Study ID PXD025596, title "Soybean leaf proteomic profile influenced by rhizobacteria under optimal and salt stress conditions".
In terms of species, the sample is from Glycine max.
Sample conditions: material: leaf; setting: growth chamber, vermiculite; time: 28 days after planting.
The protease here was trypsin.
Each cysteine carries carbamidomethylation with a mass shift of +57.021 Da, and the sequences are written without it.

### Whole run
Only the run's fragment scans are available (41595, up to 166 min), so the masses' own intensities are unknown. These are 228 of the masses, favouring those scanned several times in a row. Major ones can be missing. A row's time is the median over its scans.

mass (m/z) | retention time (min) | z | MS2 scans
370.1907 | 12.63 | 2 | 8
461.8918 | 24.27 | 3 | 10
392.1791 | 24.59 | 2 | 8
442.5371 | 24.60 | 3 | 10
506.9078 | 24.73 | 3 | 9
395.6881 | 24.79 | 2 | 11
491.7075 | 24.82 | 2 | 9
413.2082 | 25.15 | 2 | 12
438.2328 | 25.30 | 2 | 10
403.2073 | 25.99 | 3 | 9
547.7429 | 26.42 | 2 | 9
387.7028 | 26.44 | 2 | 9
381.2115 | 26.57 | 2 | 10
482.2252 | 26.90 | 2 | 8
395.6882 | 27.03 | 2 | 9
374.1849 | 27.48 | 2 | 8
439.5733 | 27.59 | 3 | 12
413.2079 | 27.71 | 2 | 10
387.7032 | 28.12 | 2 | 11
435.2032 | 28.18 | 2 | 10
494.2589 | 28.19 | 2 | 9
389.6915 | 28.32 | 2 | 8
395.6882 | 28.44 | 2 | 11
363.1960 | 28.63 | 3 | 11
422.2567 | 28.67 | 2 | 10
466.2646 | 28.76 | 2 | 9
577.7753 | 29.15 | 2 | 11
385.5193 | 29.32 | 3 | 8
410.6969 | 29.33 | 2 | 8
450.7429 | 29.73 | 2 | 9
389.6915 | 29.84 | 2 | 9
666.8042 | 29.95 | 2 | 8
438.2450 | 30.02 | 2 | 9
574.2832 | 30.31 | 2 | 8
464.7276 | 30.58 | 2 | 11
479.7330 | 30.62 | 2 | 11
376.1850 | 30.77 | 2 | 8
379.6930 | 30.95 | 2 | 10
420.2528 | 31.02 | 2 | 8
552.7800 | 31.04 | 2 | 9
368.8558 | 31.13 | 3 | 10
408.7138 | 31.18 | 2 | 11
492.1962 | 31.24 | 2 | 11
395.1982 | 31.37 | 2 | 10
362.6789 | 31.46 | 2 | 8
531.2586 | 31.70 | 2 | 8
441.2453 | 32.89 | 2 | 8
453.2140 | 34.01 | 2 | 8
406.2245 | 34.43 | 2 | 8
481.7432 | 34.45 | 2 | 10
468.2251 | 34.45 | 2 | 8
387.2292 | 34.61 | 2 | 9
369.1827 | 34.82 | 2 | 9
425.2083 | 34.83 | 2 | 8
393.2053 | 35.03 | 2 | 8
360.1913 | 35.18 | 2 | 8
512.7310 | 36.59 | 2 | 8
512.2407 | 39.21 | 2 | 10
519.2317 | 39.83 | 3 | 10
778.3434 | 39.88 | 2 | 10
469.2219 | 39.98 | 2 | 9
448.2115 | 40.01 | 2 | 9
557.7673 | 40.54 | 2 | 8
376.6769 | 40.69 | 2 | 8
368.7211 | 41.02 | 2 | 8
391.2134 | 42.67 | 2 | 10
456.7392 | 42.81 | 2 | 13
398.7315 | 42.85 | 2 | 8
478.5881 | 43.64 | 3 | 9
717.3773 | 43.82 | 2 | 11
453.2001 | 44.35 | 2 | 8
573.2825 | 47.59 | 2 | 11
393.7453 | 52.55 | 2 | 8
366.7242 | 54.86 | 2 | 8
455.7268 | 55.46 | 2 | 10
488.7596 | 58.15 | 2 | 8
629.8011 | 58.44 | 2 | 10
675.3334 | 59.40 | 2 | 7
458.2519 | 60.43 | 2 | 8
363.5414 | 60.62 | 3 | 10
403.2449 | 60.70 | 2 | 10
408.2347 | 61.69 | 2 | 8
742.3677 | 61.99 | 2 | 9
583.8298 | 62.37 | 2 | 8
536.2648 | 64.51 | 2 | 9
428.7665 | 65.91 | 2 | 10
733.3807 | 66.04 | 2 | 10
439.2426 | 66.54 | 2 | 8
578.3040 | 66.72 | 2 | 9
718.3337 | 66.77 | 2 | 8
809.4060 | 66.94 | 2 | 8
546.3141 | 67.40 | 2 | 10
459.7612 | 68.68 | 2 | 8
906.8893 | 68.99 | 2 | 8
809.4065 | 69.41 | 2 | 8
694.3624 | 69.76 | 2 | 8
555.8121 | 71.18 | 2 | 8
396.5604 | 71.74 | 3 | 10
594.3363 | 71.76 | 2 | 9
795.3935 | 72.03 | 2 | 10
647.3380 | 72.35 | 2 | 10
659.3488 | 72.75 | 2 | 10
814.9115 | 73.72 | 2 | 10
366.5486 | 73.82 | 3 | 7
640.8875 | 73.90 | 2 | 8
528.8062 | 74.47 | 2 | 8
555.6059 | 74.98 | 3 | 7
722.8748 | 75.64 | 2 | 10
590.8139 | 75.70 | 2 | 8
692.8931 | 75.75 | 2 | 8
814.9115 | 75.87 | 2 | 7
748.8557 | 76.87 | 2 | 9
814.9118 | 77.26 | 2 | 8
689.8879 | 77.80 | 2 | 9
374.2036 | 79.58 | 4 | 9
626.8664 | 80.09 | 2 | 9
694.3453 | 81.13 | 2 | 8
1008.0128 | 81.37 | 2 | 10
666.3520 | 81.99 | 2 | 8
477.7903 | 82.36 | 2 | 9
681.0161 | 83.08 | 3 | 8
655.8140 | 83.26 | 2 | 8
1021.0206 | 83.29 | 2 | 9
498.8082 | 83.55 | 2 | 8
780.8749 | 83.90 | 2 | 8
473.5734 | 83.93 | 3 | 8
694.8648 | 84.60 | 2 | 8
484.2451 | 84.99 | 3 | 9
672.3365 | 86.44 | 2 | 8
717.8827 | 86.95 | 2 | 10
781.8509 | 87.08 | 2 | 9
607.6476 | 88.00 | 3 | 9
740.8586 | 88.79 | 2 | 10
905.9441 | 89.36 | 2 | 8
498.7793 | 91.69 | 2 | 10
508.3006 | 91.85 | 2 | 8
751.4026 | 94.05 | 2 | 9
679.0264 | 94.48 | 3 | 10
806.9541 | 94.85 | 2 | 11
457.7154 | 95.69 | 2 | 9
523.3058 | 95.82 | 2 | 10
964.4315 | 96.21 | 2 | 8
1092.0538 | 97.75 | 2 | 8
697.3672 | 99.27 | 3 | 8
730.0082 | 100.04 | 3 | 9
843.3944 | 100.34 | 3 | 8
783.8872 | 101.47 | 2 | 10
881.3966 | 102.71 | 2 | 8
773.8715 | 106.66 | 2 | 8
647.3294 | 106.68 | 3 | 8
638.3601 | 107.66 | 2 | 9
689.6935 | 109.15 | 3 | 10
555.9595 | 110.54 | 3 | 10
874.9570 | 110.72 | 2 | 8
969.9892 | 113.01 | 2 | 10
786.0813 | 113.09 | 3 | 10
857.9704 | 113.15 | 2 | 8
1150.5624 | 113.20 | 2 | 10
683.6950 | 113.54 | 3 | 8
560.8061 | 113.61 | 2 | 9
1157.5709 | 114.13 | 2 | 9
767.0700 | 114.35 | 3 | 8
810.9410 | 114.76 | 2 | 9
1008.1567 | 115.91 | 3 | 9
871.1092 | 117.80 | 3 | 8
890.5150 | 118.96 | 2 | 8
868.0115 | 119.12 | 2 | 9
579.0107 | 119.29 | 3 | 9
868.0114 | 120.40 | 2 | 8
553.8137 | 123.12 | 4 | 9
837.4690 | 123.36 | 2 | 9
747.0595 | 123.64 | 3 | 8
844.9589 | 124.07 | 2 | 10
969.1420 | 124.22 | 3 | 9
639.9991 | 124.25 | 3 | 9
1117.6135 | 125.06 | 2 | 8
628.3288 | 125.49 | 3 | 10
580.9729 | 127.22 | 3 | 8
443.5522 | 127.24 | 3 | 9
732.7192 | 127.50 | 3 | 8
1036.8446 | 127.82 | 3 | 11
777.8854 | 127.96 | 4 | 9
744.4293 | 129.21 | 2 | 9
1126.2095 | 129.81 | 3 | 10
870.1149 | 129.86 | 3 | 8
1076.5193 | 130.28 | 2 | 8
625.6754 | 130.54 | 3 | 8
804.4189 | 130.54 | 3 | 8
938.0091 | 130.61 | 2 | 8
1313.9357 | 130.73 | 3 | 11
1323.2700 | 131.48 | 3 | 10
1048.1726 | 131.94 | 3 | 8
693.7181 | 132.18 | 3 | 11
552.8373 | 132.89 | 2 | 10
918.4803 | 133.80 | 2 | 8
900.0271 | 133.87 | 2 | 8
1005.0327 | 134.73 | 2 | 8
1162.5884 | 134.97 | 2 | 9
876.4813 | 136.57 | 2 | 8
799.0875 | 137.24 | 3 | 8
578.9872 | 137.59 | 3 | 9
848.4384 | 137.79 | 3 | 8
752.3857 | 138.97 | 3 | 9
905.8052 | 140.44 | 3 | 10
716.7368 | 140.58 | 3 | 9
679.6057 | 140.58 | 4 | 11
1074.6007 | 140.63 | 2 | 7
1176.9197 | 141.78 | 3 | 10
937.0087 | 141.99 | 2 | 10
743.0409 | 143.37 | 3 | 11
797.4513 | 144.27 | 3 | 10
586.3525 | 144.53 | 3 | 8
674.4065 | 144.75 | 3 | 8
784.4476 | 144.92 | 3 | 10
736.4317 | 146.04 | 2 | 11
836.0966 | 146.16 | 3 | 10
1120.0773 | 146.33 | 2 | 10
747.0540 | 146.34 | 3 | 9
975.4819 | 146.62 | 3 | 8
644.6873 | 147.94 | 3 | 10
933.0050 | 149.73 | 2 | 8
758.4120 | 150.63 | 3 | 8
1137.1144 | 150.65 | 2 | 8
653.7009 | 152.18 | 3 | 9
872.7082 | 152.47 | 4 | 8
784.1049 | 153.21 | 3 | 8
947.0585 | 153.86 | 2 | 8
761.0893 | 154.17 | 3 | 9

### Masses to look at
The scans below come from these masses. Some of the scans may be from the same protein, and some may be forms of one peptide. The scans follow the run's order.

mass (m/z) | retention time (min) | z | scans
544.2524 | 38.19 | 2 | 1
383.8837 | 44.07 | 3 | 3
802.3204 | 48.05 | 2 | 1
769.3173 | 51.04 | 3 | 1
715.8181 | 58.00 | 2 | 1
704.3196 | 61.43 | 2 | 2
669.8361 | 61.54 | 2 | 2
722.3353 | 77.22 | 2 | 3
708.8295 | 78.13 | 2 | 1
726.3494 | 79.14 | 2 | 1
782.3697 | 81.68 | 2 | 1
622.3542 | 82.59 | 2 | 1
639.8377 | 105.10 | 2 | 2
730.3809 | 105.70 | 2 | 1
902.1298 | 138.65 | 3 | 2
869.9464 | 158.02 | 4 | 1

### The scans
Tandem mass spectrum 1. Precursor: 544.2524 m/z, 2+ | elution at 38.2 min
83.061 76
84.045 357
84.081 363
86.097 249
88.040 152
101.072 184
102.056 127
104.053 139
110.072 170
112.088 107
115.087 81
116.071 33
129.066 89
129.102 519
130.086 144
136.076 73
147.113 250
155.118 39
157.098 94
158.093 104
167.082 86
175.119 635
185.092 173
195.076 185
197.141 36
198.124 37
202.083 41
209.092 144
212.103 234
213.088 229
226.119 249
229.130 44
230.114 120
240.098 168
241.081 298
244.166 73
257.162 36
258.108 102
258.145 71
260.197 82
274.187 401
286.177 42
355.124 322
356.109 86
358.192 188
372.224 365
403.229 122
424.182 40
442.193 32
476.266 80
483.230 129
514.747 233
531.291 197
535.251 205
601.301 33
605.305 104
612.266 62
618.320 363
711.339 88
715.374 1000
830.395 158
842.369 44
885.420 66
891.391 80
Peptide candidates:
1) QEDPSQEVR - 99%
From: FAD-binding domain-containing protein (LOC100787671, I1J9R9)
Peak labels: immonium E-H2O 84.045, immonium D 88.040, a1 101.072, immonium E 102.056, immonium R-NH3 112.088, int PS-CO 157.098, y1-NH3 158.093, int PS-H2O 167.082, y1 175.119, int PS 185.092, int DP 213.088, a2 230.114, b2-H2O 240.098, b2-NH3 241.081, y2-NH3 257.162, b2 258.108, y2 274.187, b3-H2O 355.124, b3-NH3 356.109, y6++ 358.192, y3 403.229, int PSQE 442.193, y4 531.291, precursor-H2O++ 535.251, y5 618.320, y6 715.374, y7 830.395

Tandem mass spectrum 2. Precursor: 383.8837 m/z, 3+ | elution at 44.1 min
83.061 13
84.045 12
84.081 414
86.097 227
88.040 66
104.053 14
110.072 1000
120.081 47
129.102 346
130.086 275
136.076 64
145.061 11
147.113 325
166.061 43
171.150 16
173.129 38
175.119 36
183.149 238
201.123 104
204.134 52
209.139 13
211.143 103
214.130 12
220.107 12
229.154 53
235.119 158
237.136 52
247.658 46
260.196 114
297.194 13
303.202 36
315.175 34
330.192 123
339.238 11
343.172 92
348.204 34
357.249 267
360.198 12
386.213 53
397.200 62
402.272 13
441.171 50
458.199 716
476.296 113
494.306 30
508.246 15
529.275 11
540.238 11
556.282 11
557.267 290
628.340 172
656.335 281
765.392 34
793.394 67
Peptide candidates:
1) RGEDVVHPLK - 99%
From: Seed maturation protein PM37 (PM37, Q9SWB5)
Peak labels: immonium E-H2O 84.045, immonium K-NH3 84.081, immonium L/I 86.097, immonium D 88.040, immonium H 110.072, y1-H2O 129.102, y1-NH3 130.086, y1 147.113, int PL-CO 183.149, int VH-CO 209.139, int PL 211.143, b2 214.130, int HP 235.119, int VH 237.136, y4++ 247.658, y2 260.196, y5++ 297.194, a3 315.175, y3-H2O 339.238, b3 343.172, int HPL 348.204, y3 357.249, b7++ 397.200, b4-NH3 441.171, b4 458.199, y4-H2O 476.296, y4 494.306, a5 529.275, b5-NH3 540.238, b5 557.267, a6 628.340, b6 656.335, b7 793.394

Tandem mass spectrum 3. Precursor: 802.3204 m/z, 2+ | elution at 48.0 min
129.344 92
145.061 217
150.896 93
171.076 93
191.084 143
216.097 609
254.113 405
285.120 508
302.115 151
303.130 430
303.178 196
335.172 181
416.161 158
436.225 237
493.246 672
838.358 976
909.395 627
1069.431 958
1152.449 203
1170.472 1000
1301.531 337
Peptide candidates:
1) SGASMTCAGCQGTGMK - 99%
From: a variant or close relative of Seed maturation protein PM37 (PM37, Q9SWB5)
Peak labels: b2 145.061, b3 216.097, b4-H2O 285.120, b4 303.130, y3 335.172, b5-H2O 416.161, y4 436.225, y5 493.246, y8 838.358, y9 909.395, y10 1069.431, y11-H2O 1152.449, y11 1170.472, y12 1301.531

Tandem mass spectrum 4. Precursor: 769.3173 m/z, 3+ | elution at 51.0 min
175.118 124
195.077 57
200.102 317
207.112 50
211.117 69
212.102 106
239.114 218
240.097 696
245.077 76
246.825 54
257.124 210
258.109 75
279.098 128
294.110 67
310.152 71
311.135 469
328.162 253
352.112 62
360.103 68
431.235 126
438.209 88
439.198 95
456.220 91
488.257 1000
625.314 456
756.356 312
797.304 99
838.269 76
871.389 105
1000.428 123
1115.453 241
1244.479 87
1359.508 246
Peptide candidates:
1) QQAQQEAYDEDEDMHGGAQR - 99%
From: a variant or close relative of Seed maturation protein PM37 (PM37, Q9SWB5)
Peak labels: y1 175.118, int QA 200.102, b2-H2O 239.114, b2-NH3 240.097, int DE 245.077, b2 257.124, int QE 258.109, int YD 279.098, b3-H2O 310.152, b3-NH3 311.135, b3 328.162, int DED 360.103, y4 431.235, b4-H2O 438.209, b4-NH3 439.198, b4 456.220, y5 488.257, y6 625.314, y7 756.356, y14++ 797.304, y8 871.389, y9 1000.428, y10 1115.453, y11 1244.479, y12 1359.508

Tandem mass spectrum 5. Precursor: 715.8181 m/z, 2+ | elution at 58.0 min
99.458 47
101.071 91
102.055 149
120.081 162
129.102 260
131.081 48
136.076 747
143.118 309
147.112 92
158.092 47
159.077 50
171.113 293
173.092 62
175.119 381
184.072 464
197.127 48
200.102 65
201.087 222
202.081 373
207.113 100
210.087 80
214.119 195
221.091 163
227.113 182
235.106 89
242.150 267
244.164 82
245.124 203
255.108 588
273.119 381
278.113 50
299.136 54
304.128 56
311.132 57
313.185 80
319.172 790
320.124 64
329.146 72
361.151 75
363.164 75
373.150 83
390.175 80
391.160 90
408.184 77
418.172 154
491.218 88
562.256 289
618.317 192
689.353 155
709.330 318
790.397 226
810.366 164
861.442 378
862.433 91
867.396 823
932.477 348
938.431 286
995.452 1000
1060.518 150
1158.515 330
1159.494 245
Peptide candidates:
1) GGSAYGAGTFAGDGSR - 99%
From: NAD(P)H dehydrogenase (quinone) (LOC100788868, A0A0R0GRT9)
Peak labels: immonium F 120.081, int SA-CO 131.081, immonium Y 136.076, y1-NH3 158.092, int SA 159.077, y1 175.119, b3-H2O 184.072, b3 202.081, int AY-CO 207.113, int YG 221.091, int AY 235.106, y2-NH3 245.124, b4-H2O 255.108, b4 273.119, y3 319.172, int AYGA 363.164, int FAGD 391.160, b5-H2O 418.172, y5 491.218, y6 562.256, y7 709.330, y8 810.366, y9 867.396, y10 938.431, y11 995.452, y12 1158.515

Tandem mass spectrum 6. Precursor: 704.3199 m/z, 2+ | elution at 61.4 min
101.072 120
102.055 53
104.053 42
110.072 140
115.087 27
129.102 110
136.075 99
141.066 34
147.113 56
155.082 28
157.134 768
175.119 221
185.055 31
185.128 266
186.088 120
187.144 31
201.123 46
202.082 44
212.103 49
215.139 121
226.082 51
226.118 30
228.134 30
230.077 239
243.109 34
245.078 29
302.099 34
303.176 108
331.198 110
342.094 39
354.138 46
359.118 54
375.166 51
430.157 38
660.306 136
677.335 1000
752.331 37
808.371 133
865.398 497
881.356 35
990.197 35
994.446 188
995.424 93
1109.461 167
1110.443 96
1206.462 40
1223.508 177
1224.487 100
Peptide candidates:
1) AINDEGMPNYQR - 99%
From: a variant or close relative of Seed maturation protein PM37 (PM37, Q9SWB5)
Peak labels: immonium Q 101.072, immonium E 102.055, immonium M 104.053, immonium Y 136.075, a2 157.134, y1 175.119, b2 185.128, int ND-CO 202.082, int PN 212.103, int IN 228.134, int ND 230.077, int DE 245.078, int DEG 302.099, y2 303.176, int NDE 359.118, int PNY 375.166, y5-NH3 660.306, y5 677.335, y6 808.371, y7 865.398, y8 994.446, y9 1109.461, y10-NH3 1206.462, y10 1223.508

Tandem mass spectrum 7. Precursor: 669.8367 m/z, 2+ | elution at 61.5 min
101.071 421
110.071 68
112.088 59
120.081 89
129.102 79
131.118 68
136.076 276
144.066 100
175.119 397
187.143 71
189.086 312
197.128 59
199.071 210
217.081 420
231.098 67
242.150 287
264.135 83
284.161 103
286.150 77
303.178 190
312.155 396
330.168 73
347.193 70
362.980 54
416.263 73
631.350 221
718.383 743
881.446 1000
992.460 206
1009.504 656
Peptide candidates:
1) DTIQYSSQLQR - 99%
From: FAD-binding domain-containing protein (LOC100787671, I1J9R9)
Peak labels: immonium Q 101.071, immonium R-NH3 112.088, immonium Y 136.076, y1 175.119, a2 189.086, b2-H2O 199.071, b2 217.081, int IQ 242.150, y2-NH3 286.150, y2 303.178, b3-H2O 312.155, b3 330.168, y3 416.263, y5 631.350, y6 718.383, y7 881.446, y8 1009.504

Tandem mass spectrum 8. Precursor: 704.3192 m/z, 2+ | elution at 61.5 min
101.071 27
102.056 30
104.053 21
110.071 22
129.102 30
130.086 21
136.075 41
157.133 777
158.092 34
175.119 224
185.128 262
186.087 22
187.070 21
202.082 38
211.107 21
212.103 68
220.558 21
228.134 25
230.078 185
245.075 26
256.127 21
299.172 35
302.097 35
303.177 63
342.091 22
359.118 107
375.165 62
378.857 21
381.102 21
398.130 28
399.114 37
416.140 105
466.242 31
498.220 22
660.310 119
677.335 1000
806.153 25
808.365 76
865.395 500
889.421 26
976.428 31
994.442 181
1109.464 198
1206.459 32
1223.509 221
The same precursor as scan 6 and at about the same time. Shared peaks include scan 6's y1, y2, y5, y6, y7, y8, y9 and y10.
Peptide candidates:
1) AINDEGMPNYQR - 99%
From: a variant or close relative of Seed maturation protein PM37 (PM37, Q9SWB5)
Peak labels: immonium Q 101.071, immonium E 102.056, immonium M 104.053, immonium Y 136.075, a2 157.133, y1-NH3 158.092, y1 175.119, b2 185.128, int EG 187.070, int ND-CO 202.082, int PN 212.103, int IN 228.134, int ND 230.078, int DE 245.075, b3 299.172, int DEG 302.097, y2 303.177, int NDE 359.118, int PNY 375.165, int NDEG 416.140, y3 466.242, y5-NH3 660.310, y5 677.335, y6 808.365, y7 865.395, y8-H2O 976.428, y8 994.442, y9 1109.464, y10 1223.509

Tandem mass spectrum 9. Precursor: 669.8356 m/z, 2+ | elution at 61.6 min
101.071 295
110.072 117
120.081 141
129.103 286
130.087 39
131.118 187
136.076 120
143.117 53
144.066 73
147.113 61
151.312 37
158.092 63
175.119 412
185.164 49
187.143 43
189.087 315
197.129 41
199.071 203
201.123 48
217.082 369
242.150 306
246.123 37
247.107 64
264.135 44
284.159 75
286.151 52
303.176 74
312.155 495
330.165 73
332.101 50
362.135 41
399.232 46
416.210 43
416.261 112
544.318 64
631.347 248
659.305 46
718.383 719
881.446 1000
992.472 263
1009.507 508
The same precursor as scan 7 and at about the same time. Recurring here: that scan's b3, y1, y2, y3, y5, y6, y7 and y8.
Peptide candidates:
1) DTIQYSSQLQR - 99%
From: FAD-binding domain-containing protein (LOC100787671, I1J9R9)
Peak labels: immonium Q 101.071, immonium Y 136.076, y1-NH3 158.092, y1 175.119, a2 189.087, b2-H2O 199.071, b2 217.082, int IQ 242.150, y2-NH3 286.151, y2 303.176, b3-H2O 312.155, b3 330.165, y3-NH3 399.232, int SSQL 416.210, y3 416.261, y4 544.318, y5 631.347, y6 718.383, y7 881.446, y8-NH3 992.472, y8 1009.507

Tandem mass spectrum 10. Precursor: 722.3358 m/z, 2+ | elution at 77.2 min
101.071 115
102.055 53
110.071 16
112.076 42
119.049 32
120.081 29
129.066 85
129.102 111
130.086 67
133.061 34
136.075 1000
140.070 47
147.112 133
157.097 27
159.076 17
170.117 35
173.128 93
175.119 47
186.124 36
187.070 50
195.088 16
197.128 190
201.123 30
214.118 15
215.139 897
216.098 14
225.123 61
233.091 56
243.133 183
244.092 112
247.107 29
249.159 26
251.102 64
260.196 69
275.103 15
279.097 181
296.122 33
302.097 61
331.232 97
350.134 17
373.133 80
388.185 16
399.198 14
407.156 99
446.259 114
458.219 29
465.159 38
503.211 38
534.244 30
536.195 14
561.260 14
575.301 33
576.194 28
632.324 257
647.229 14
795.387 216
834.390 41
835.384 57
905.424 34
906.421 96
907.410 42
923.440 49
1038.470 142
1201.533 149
Peptide candidates:
1) EIYDQYGEDALK - 98%
From: Seed maturation protein PM37 (PM37, Q9SWB5)
Peak labels: immonium Q 101.071, a1 102.055, y1-H2O 129.102, y1-NH3 130.086, immonium Y 136.075, y1 147.112, int GE-CO 159.076, int GE 187.070, a2 215.139, int DQ-CO 216.098, b2-H2O 225.123, b2 243.133, int DQ 244.092, int YD-CO 251.102, y2 260.196, int YD 279.097, int GED 302.097, y3 331.232, int YGE 350.134, int GEDA 373.133, b3-H2O 388.185, int YDQ 407.156, y4 446.259, int YGED 465.159, b4-H2O 503.211, y5 575.301, y6 632.324, y7 795.387, y8-H2O 905.424, y8-NH3 906.421, y8 923.440, y9 1038.470, y10 1201.533

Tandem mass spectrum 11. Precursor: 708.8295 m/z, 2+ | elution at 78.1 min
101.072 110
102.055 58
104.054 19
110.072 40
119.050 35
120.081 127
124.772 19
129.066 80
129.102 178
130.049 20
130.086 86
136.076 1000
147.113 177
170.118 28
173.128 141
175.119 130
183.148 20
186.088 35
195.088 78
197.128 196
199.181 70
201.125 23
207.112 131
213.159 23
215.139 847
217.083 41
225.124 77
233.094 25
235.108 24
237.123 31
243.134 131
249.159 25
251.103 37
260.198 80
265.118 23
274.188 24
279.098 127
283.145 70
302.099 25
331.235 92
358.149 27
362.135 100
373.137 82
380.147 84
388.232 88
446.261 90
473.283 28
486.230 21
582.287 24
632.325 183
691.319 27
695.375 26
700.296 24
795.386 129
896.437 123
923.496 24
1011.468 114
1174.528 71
Peptide candidates:
1) EIYDTYGEDALK - 99%
From: a variant or close relative of Seed maturation protein PM37 (PM37, Q9SWB5)
Peak labels: a1 102.055, y1-H2O 129.102, y1-NH3 130.086, immonium Y 136.076, y1 147.113, a2 215.139, int DT 217.083, b2-H2O 225.124, int TY-CO 237.123, b2 243.134, int YD-CO 251.103, y2 260.198, int TY 265.118, int YD 279.098, int GED 302.099, y3 331.235, int YDT-H2O 362.135, int GEDA 373.137, int YDT 380.147, y4 446.261, y6 632.325, y7 795.386, y8 896.437, y9 1011.468, y10 1174.528

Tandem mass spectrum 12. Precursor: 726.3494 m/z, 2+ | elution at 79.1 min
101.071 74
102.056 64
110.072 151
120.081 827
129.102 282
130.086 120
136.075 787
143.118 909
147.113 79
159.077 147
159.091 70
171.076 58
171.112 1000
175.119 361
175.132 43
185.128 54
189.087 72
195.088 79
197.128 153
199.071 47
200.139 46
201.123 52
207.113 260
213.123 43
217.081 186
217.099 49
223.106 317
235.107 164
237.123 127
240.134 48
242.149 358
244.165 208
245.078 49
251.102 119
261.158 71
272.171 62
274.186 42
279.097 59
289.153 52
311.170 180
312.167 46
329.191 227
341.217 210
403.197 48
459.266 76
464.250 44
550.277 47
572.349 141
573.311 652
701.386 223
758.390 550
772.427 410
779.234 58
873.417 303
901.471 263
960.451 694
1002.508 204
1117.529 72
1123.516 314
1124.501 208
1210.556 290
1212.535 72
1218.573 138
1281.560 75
Peptide candidates:
1) GLASYSDGQPFGPR - 99%
From: FAD-binding domain-containing protein (LOC100787671, I1J9R9)
Peak labels: immonium Q 101.071, immonium F 120.081, immonium Y 136.075, a2 143.118, int AS 159.077, b2 171.112, y1 175.119, int LA 185.128, int SY-CO 223.106, b3 242.149, int SY 251.102, y2 272.171, b4-H2O 311.170, y3-NH3 312.167, y3 329.191, y5 573.311, y7 758.390, y8 873.417, y9 960.451, b11 1123.516, y11 1210.556
Likely co-fragmented peptide: FSTDTEAELNAVR, charge 2, m/z 726.85; its peaks: b2 235.107, y2 274.186, y4 459.266, y5 572.349, y7 772.427, y8 901.471

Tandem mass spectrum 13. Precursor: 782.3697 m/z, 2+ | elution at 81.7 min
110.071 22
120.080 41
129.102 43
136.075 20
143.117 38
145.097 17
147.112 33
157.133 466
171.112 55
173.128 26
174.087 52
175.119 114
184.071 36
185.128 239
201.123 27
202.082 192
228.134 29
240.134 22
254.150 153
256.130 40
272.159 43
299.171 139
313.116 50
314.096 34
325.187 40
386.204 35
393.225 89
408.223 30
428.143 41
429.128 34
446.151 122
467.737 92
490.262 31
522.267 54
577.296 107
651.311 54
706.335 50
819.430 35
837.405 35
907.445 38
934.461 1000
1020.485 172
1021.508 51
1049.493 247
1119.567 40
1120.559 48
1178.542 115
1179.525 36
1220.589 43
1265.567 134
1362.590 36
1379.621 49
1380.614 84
Peptide candidates:
1) AINSEDPSVEEAFR - 99%
From: FAD-binding domain-containing protein (LOC100787671, I1J9R9)
Peak labels: immonium F 120.080, a2 157.133, int NS-CO 174.087, y1 175.119, int NS-H2O 184.071, b2 185.128, int NS 202.082, int IN 228.134, b3 299.171, b4 386.204, y3 393.225, int NSED 446.151, y8++ 467.737, y4 522.267, y5 651.311, y7 837.405, y8 934.461, y9 1049.493, y10 1178.542, y11 1265.567, y12-NH3 1362.590, y12 1379.621

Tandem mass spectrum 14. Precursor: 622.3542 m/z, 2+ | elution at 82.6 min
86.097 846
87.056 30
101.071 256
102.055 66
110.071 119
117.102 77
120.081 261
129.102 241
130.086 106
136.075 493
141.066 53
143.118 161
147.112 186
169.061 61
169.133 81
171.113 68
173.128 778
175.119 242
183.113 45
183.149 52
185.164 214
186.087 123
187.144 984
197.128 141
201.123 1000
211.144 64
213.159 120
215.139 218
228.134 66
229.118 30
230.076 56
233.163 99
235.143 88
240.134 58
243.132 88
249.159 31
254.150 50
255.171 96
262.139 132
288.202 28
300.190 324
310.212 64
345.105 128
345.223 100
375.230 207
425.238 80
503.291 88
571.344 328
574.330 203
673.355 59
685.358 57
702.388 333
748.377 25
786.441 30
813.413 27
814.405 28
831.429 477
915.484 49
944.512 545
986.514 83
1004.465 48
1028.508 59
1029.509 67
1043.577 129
Peptide candidates:
1) SLVLEQAQSLR - 99%
From: FAD-binding domain-containing protein (LOC100787671, I1J9R9)
Peak labels: immonium L/I 86.097, immonium Q 101.071, immonium E 102.055, a2 173.128, y1 175.119, b2-H2O 183.113, int LV-CO 185.164, b2 201.123, int LV 213.159, int LE-CO 215.139, int LE 243.132, y2 288.202, b3 300.190, y3 375.230, y4 503.291, y5 574.330, y6-NH3 685.358, y6 702.388, y7-H2O 813.413, y7-NH3 814.405, y7 831.429, y8 944.512, y9 1043.577

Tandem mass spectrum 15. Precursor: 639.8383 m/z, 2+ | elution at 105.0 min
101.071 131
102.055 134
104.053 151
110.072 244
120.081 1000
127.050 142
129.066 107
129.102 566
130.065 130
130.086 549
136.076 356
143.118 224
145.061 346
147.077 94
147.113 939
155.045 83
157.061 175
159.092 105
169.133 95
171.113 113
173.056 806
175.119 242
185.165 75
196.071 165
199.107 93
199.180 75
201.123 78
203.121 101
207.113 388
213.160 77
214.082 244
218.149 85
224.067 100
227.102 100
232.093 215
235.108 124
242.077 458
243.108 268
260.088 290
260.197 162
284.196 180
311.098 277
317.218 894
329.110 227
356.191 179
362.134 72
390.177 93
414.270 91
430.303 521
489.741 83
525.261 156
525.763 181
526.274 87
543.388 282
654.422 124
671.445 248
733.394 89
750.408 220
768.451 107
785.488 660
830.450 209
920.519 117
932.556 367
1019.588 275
Peptide candidates:
1) DGSSFNQLLGIK - 99%
From: Chlorophyll synthase, chloroplastic (LOC100787459, C6TML7)
Peak labels: immonium Q 101.071, immonium F 120.081, y1-H2O 129.102, y1-NH3 130.086, int LG-CO 143.118, a2 145.061, y1 147.113, b2-H2O 155.045, int LG 171.113, b2 173.056, int SF-CO 207.113, a3 232.093, int SF 235.108, b3-H2O 242.077, int NQ 243.108, b3 260.088, y2 260.197, int LLG 284.196, y3 317.218, b4-H2O 329.110, int NQL 356.191, int FNQ 390.177, y4 430.303, y5 543.388, y6-NH3 654.422, y6 671.445, y7 785.488, y8 932.556, y9 1019.588

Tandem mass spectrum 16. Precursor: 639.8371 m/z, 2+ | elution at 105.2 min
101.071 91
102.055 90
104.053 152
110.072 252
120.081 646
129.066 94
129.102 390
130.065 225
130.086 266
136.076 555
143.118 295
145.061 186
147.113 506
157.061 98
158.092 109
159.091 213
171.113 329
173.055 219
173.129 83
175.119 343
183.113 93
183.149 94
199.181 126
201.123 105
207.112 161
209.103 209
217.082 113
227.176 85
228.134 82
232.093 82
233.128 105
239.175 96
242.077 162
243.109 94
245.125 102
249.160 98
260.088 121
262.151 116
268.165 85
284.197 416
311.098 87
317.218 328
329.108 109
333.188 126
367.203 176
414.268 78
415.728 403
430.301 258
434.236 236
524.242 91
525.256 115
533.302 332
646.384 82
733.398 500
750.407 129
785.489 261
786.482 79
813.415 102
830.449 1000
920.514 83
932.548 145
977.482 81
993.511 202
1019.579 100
The same precursor as scan 15 and at about the same time. The peaks in common include that scan's b2, b3, y1, y3, y4, y7, y8 and y9.
Peptide candidates:
1) DGSSFNQLLGIK - 99%
From: Chlorophyll synthase, chloroplastic (LOC100787459, C6TML7)
Peak labels: immonium Q 101.071, immonium F 120.081, y1-H2O 129.102, y1-NH3 130.086, a2 145.061, y1 147.113, b2 173.055, a3 232.093, b3-H2O 242.077, b3 260.088, y3 317.218, b4-H2O 329.108, y4 430.301, y7 785.489, y8 932.548, y9 1019.579
Likely co-fragmented peptide: GLIYPPFSNIR, charge 2, m/z 638.86; its peaks: b2 171.113, y1 175.119, b3 284.197, y6 733.398, y7 830.449, y8 993.511

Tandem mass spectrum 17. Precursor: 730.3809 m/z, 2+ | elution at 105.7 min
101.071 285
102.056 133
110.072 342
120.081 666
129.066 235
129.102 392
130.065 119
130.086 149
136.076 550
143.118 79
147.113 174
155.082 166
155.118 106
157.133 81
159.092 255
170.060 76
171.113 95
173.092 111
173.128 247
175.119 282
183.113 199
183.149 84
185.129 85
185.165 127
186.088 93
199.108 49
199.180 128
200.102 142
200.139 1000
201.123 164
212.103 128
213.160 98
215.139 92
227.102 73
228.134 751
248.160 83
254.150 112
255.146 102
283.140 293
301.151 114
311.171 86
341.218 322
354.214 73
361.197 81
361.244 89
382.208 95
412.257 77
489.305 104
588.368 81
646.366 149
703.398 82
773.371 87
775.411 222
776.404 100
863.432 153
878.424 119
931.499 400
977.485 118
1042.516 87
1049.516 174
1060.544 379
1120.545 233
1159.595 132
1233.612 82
Peptide candidates:
1) GAATVEGVEATLWR - 99%
From: NAD(P)H dehydrogenase (quinone) (LOC100788868, A0A0R0GRT9)
Peak labels: a2 101.071, immonium E 102.056, b2 129.066, immonium W 159.092, y1 175.119, b3 200.102, b4-H2O 283.140, b4 301.151, y2 361.197, b5-H2O 382.208, y5 646.366, y6 775.411, y8 931.499, y9 1060.544

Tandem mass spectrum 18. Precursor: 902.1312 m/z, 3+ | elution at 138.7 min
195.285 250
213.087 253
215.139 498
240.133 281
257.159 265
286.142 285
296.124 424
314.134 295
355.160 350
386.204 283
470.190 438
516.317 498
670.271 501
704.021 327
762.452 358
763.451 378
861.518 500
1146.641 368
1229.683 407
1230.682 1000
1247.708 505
Peptide candidates:
1) ITFPGEADEAPDTITGDIVFVLQQK - 90%
From: Seed maturation protein PM37 (PM37, Q9SWB5)
Peak labels: int PD 213.087, b2 215.139, y2-H2O 257.159, int GDI 286.142, int PDT-H2O 296.124, int PDT 314.134, int PGEA 355.160, y3-NH3 386.204, int PGEAD 470.190, y4 516.317, y6 762.452, y7 861.518, y10 1146.641, y11-H2O 1229.683, y11-NH3 1230.682, y11 1247.708

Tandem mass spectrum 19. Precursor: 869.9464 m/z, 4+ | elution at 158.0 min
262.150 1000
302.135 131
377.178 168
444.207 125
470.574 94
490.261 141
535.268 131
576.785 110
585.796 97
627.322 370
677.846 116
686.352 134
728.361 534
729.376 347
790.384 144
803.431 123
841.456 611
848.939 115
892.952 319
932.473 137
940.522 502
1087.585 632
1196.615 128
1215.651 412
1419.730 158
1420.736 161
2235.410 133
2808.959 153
Peptide candidates:
1) KAEDLFVEHTLSLTEALCGFQFVLTHLDSR - 99%
From: Seed maturation protein PM37 (PM37, Q9SWB5)
Peak labels: y2 262.150, int TEA 302.135, y3 377.178, b4 444.207, y4 490.261, b9++ 535.268, b10-H2O++ 576.785, b10++ 585.796, y5 627.322, b6-H2O 686.352, y6 728.361, y13++ 790.384, b7 803.431, y7 841.456, b15-NH3++ 848.939, b16++ 892.952, b8 932.473, y8 940.522, y9 1087.585, y10 1215.651, y12 1419.730, y12 13C 1420.736

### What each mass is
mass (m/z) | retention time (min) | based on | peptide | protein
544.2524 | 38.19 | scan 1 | QEDPSQEVR | FAD-binding domain-containing protein (I1J9R9)
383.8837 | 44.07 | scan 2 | RGEDVVHPLK | PM37
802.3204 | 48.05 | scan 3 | SGASMTCAGCQGTGMK | a variant or close relative of PM37
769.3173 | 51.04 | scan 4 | QQAQQEAYDEDEDMHGGAQR | a variant or close relative of PM37
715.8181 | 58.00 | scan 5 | GGSAYGAGTFAGDGSR | NAD(P)H dehydrogenase (quinone) (A0A0R0GRT9)
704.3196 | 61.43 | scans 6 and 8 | AINDEGMPNYQR | a variant or close relative of PM37
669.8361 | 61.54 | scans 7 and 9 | DTIQYSSQLQR | FAD-binding domain-containing protein (I1J9R9)
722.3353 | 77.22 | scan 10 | EIYDQYGEDALK | PM37
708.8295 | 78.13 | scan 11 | EIYDTYGEDALK | a variant or close relative of PM37
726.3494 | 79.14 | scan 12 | GLASYSDGQPFGPR | FAD-binding domain-containing protein (I1J9R9)
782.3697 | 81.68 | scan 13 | AINSEDPSVEEAFR | FAD-binding domain-containing protein (I1J9R9)
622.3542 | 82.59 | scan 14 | SLVLEQAQSLR | FAD-binding domain-containing protein (I1J9R9)
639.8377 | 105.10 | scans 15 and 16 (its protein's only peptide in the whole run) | DGSSFNQLLGIK | Chlorophyll synthase, chloroplastic (C6TML7) (rests on one peptide)
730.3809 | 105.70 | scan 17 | GAATVEGVEATLWR | NAD(P)H dehydrogenase (quinone) (A0A0R0GRT9)
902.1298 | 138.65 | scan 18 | ITFPGEADEAPDTITGDIVFVLQQK | PM37
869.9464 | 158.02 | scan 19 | KAEDLFVEHTLSLTEALCGFQFVLTHLDSR | PM37

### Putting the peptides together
- Scans 1, 7, 9, 12, 13 and 14: 5 peptides of FAD-binding domain-containing protein (LOC100787671, I1J9R9). These scans cover residues 66-76, 128-136, 154-164, 217-230 and 357-370 of its 430 residues.
- Scans 2, 3, 4, 6, 8, 10, 11, 18 and 19: 8 peptides of Seed maturation protein PM37 (PM37, Q9SWB5) or of its close relatives.
- Scans 5 and 17: 2 peptides of NAD(P)H dehydrogenase (quinone) (LOC100788868, A0A0R0GRT9). These scans cover residues 27-40 and 162-177 of its 203 residues.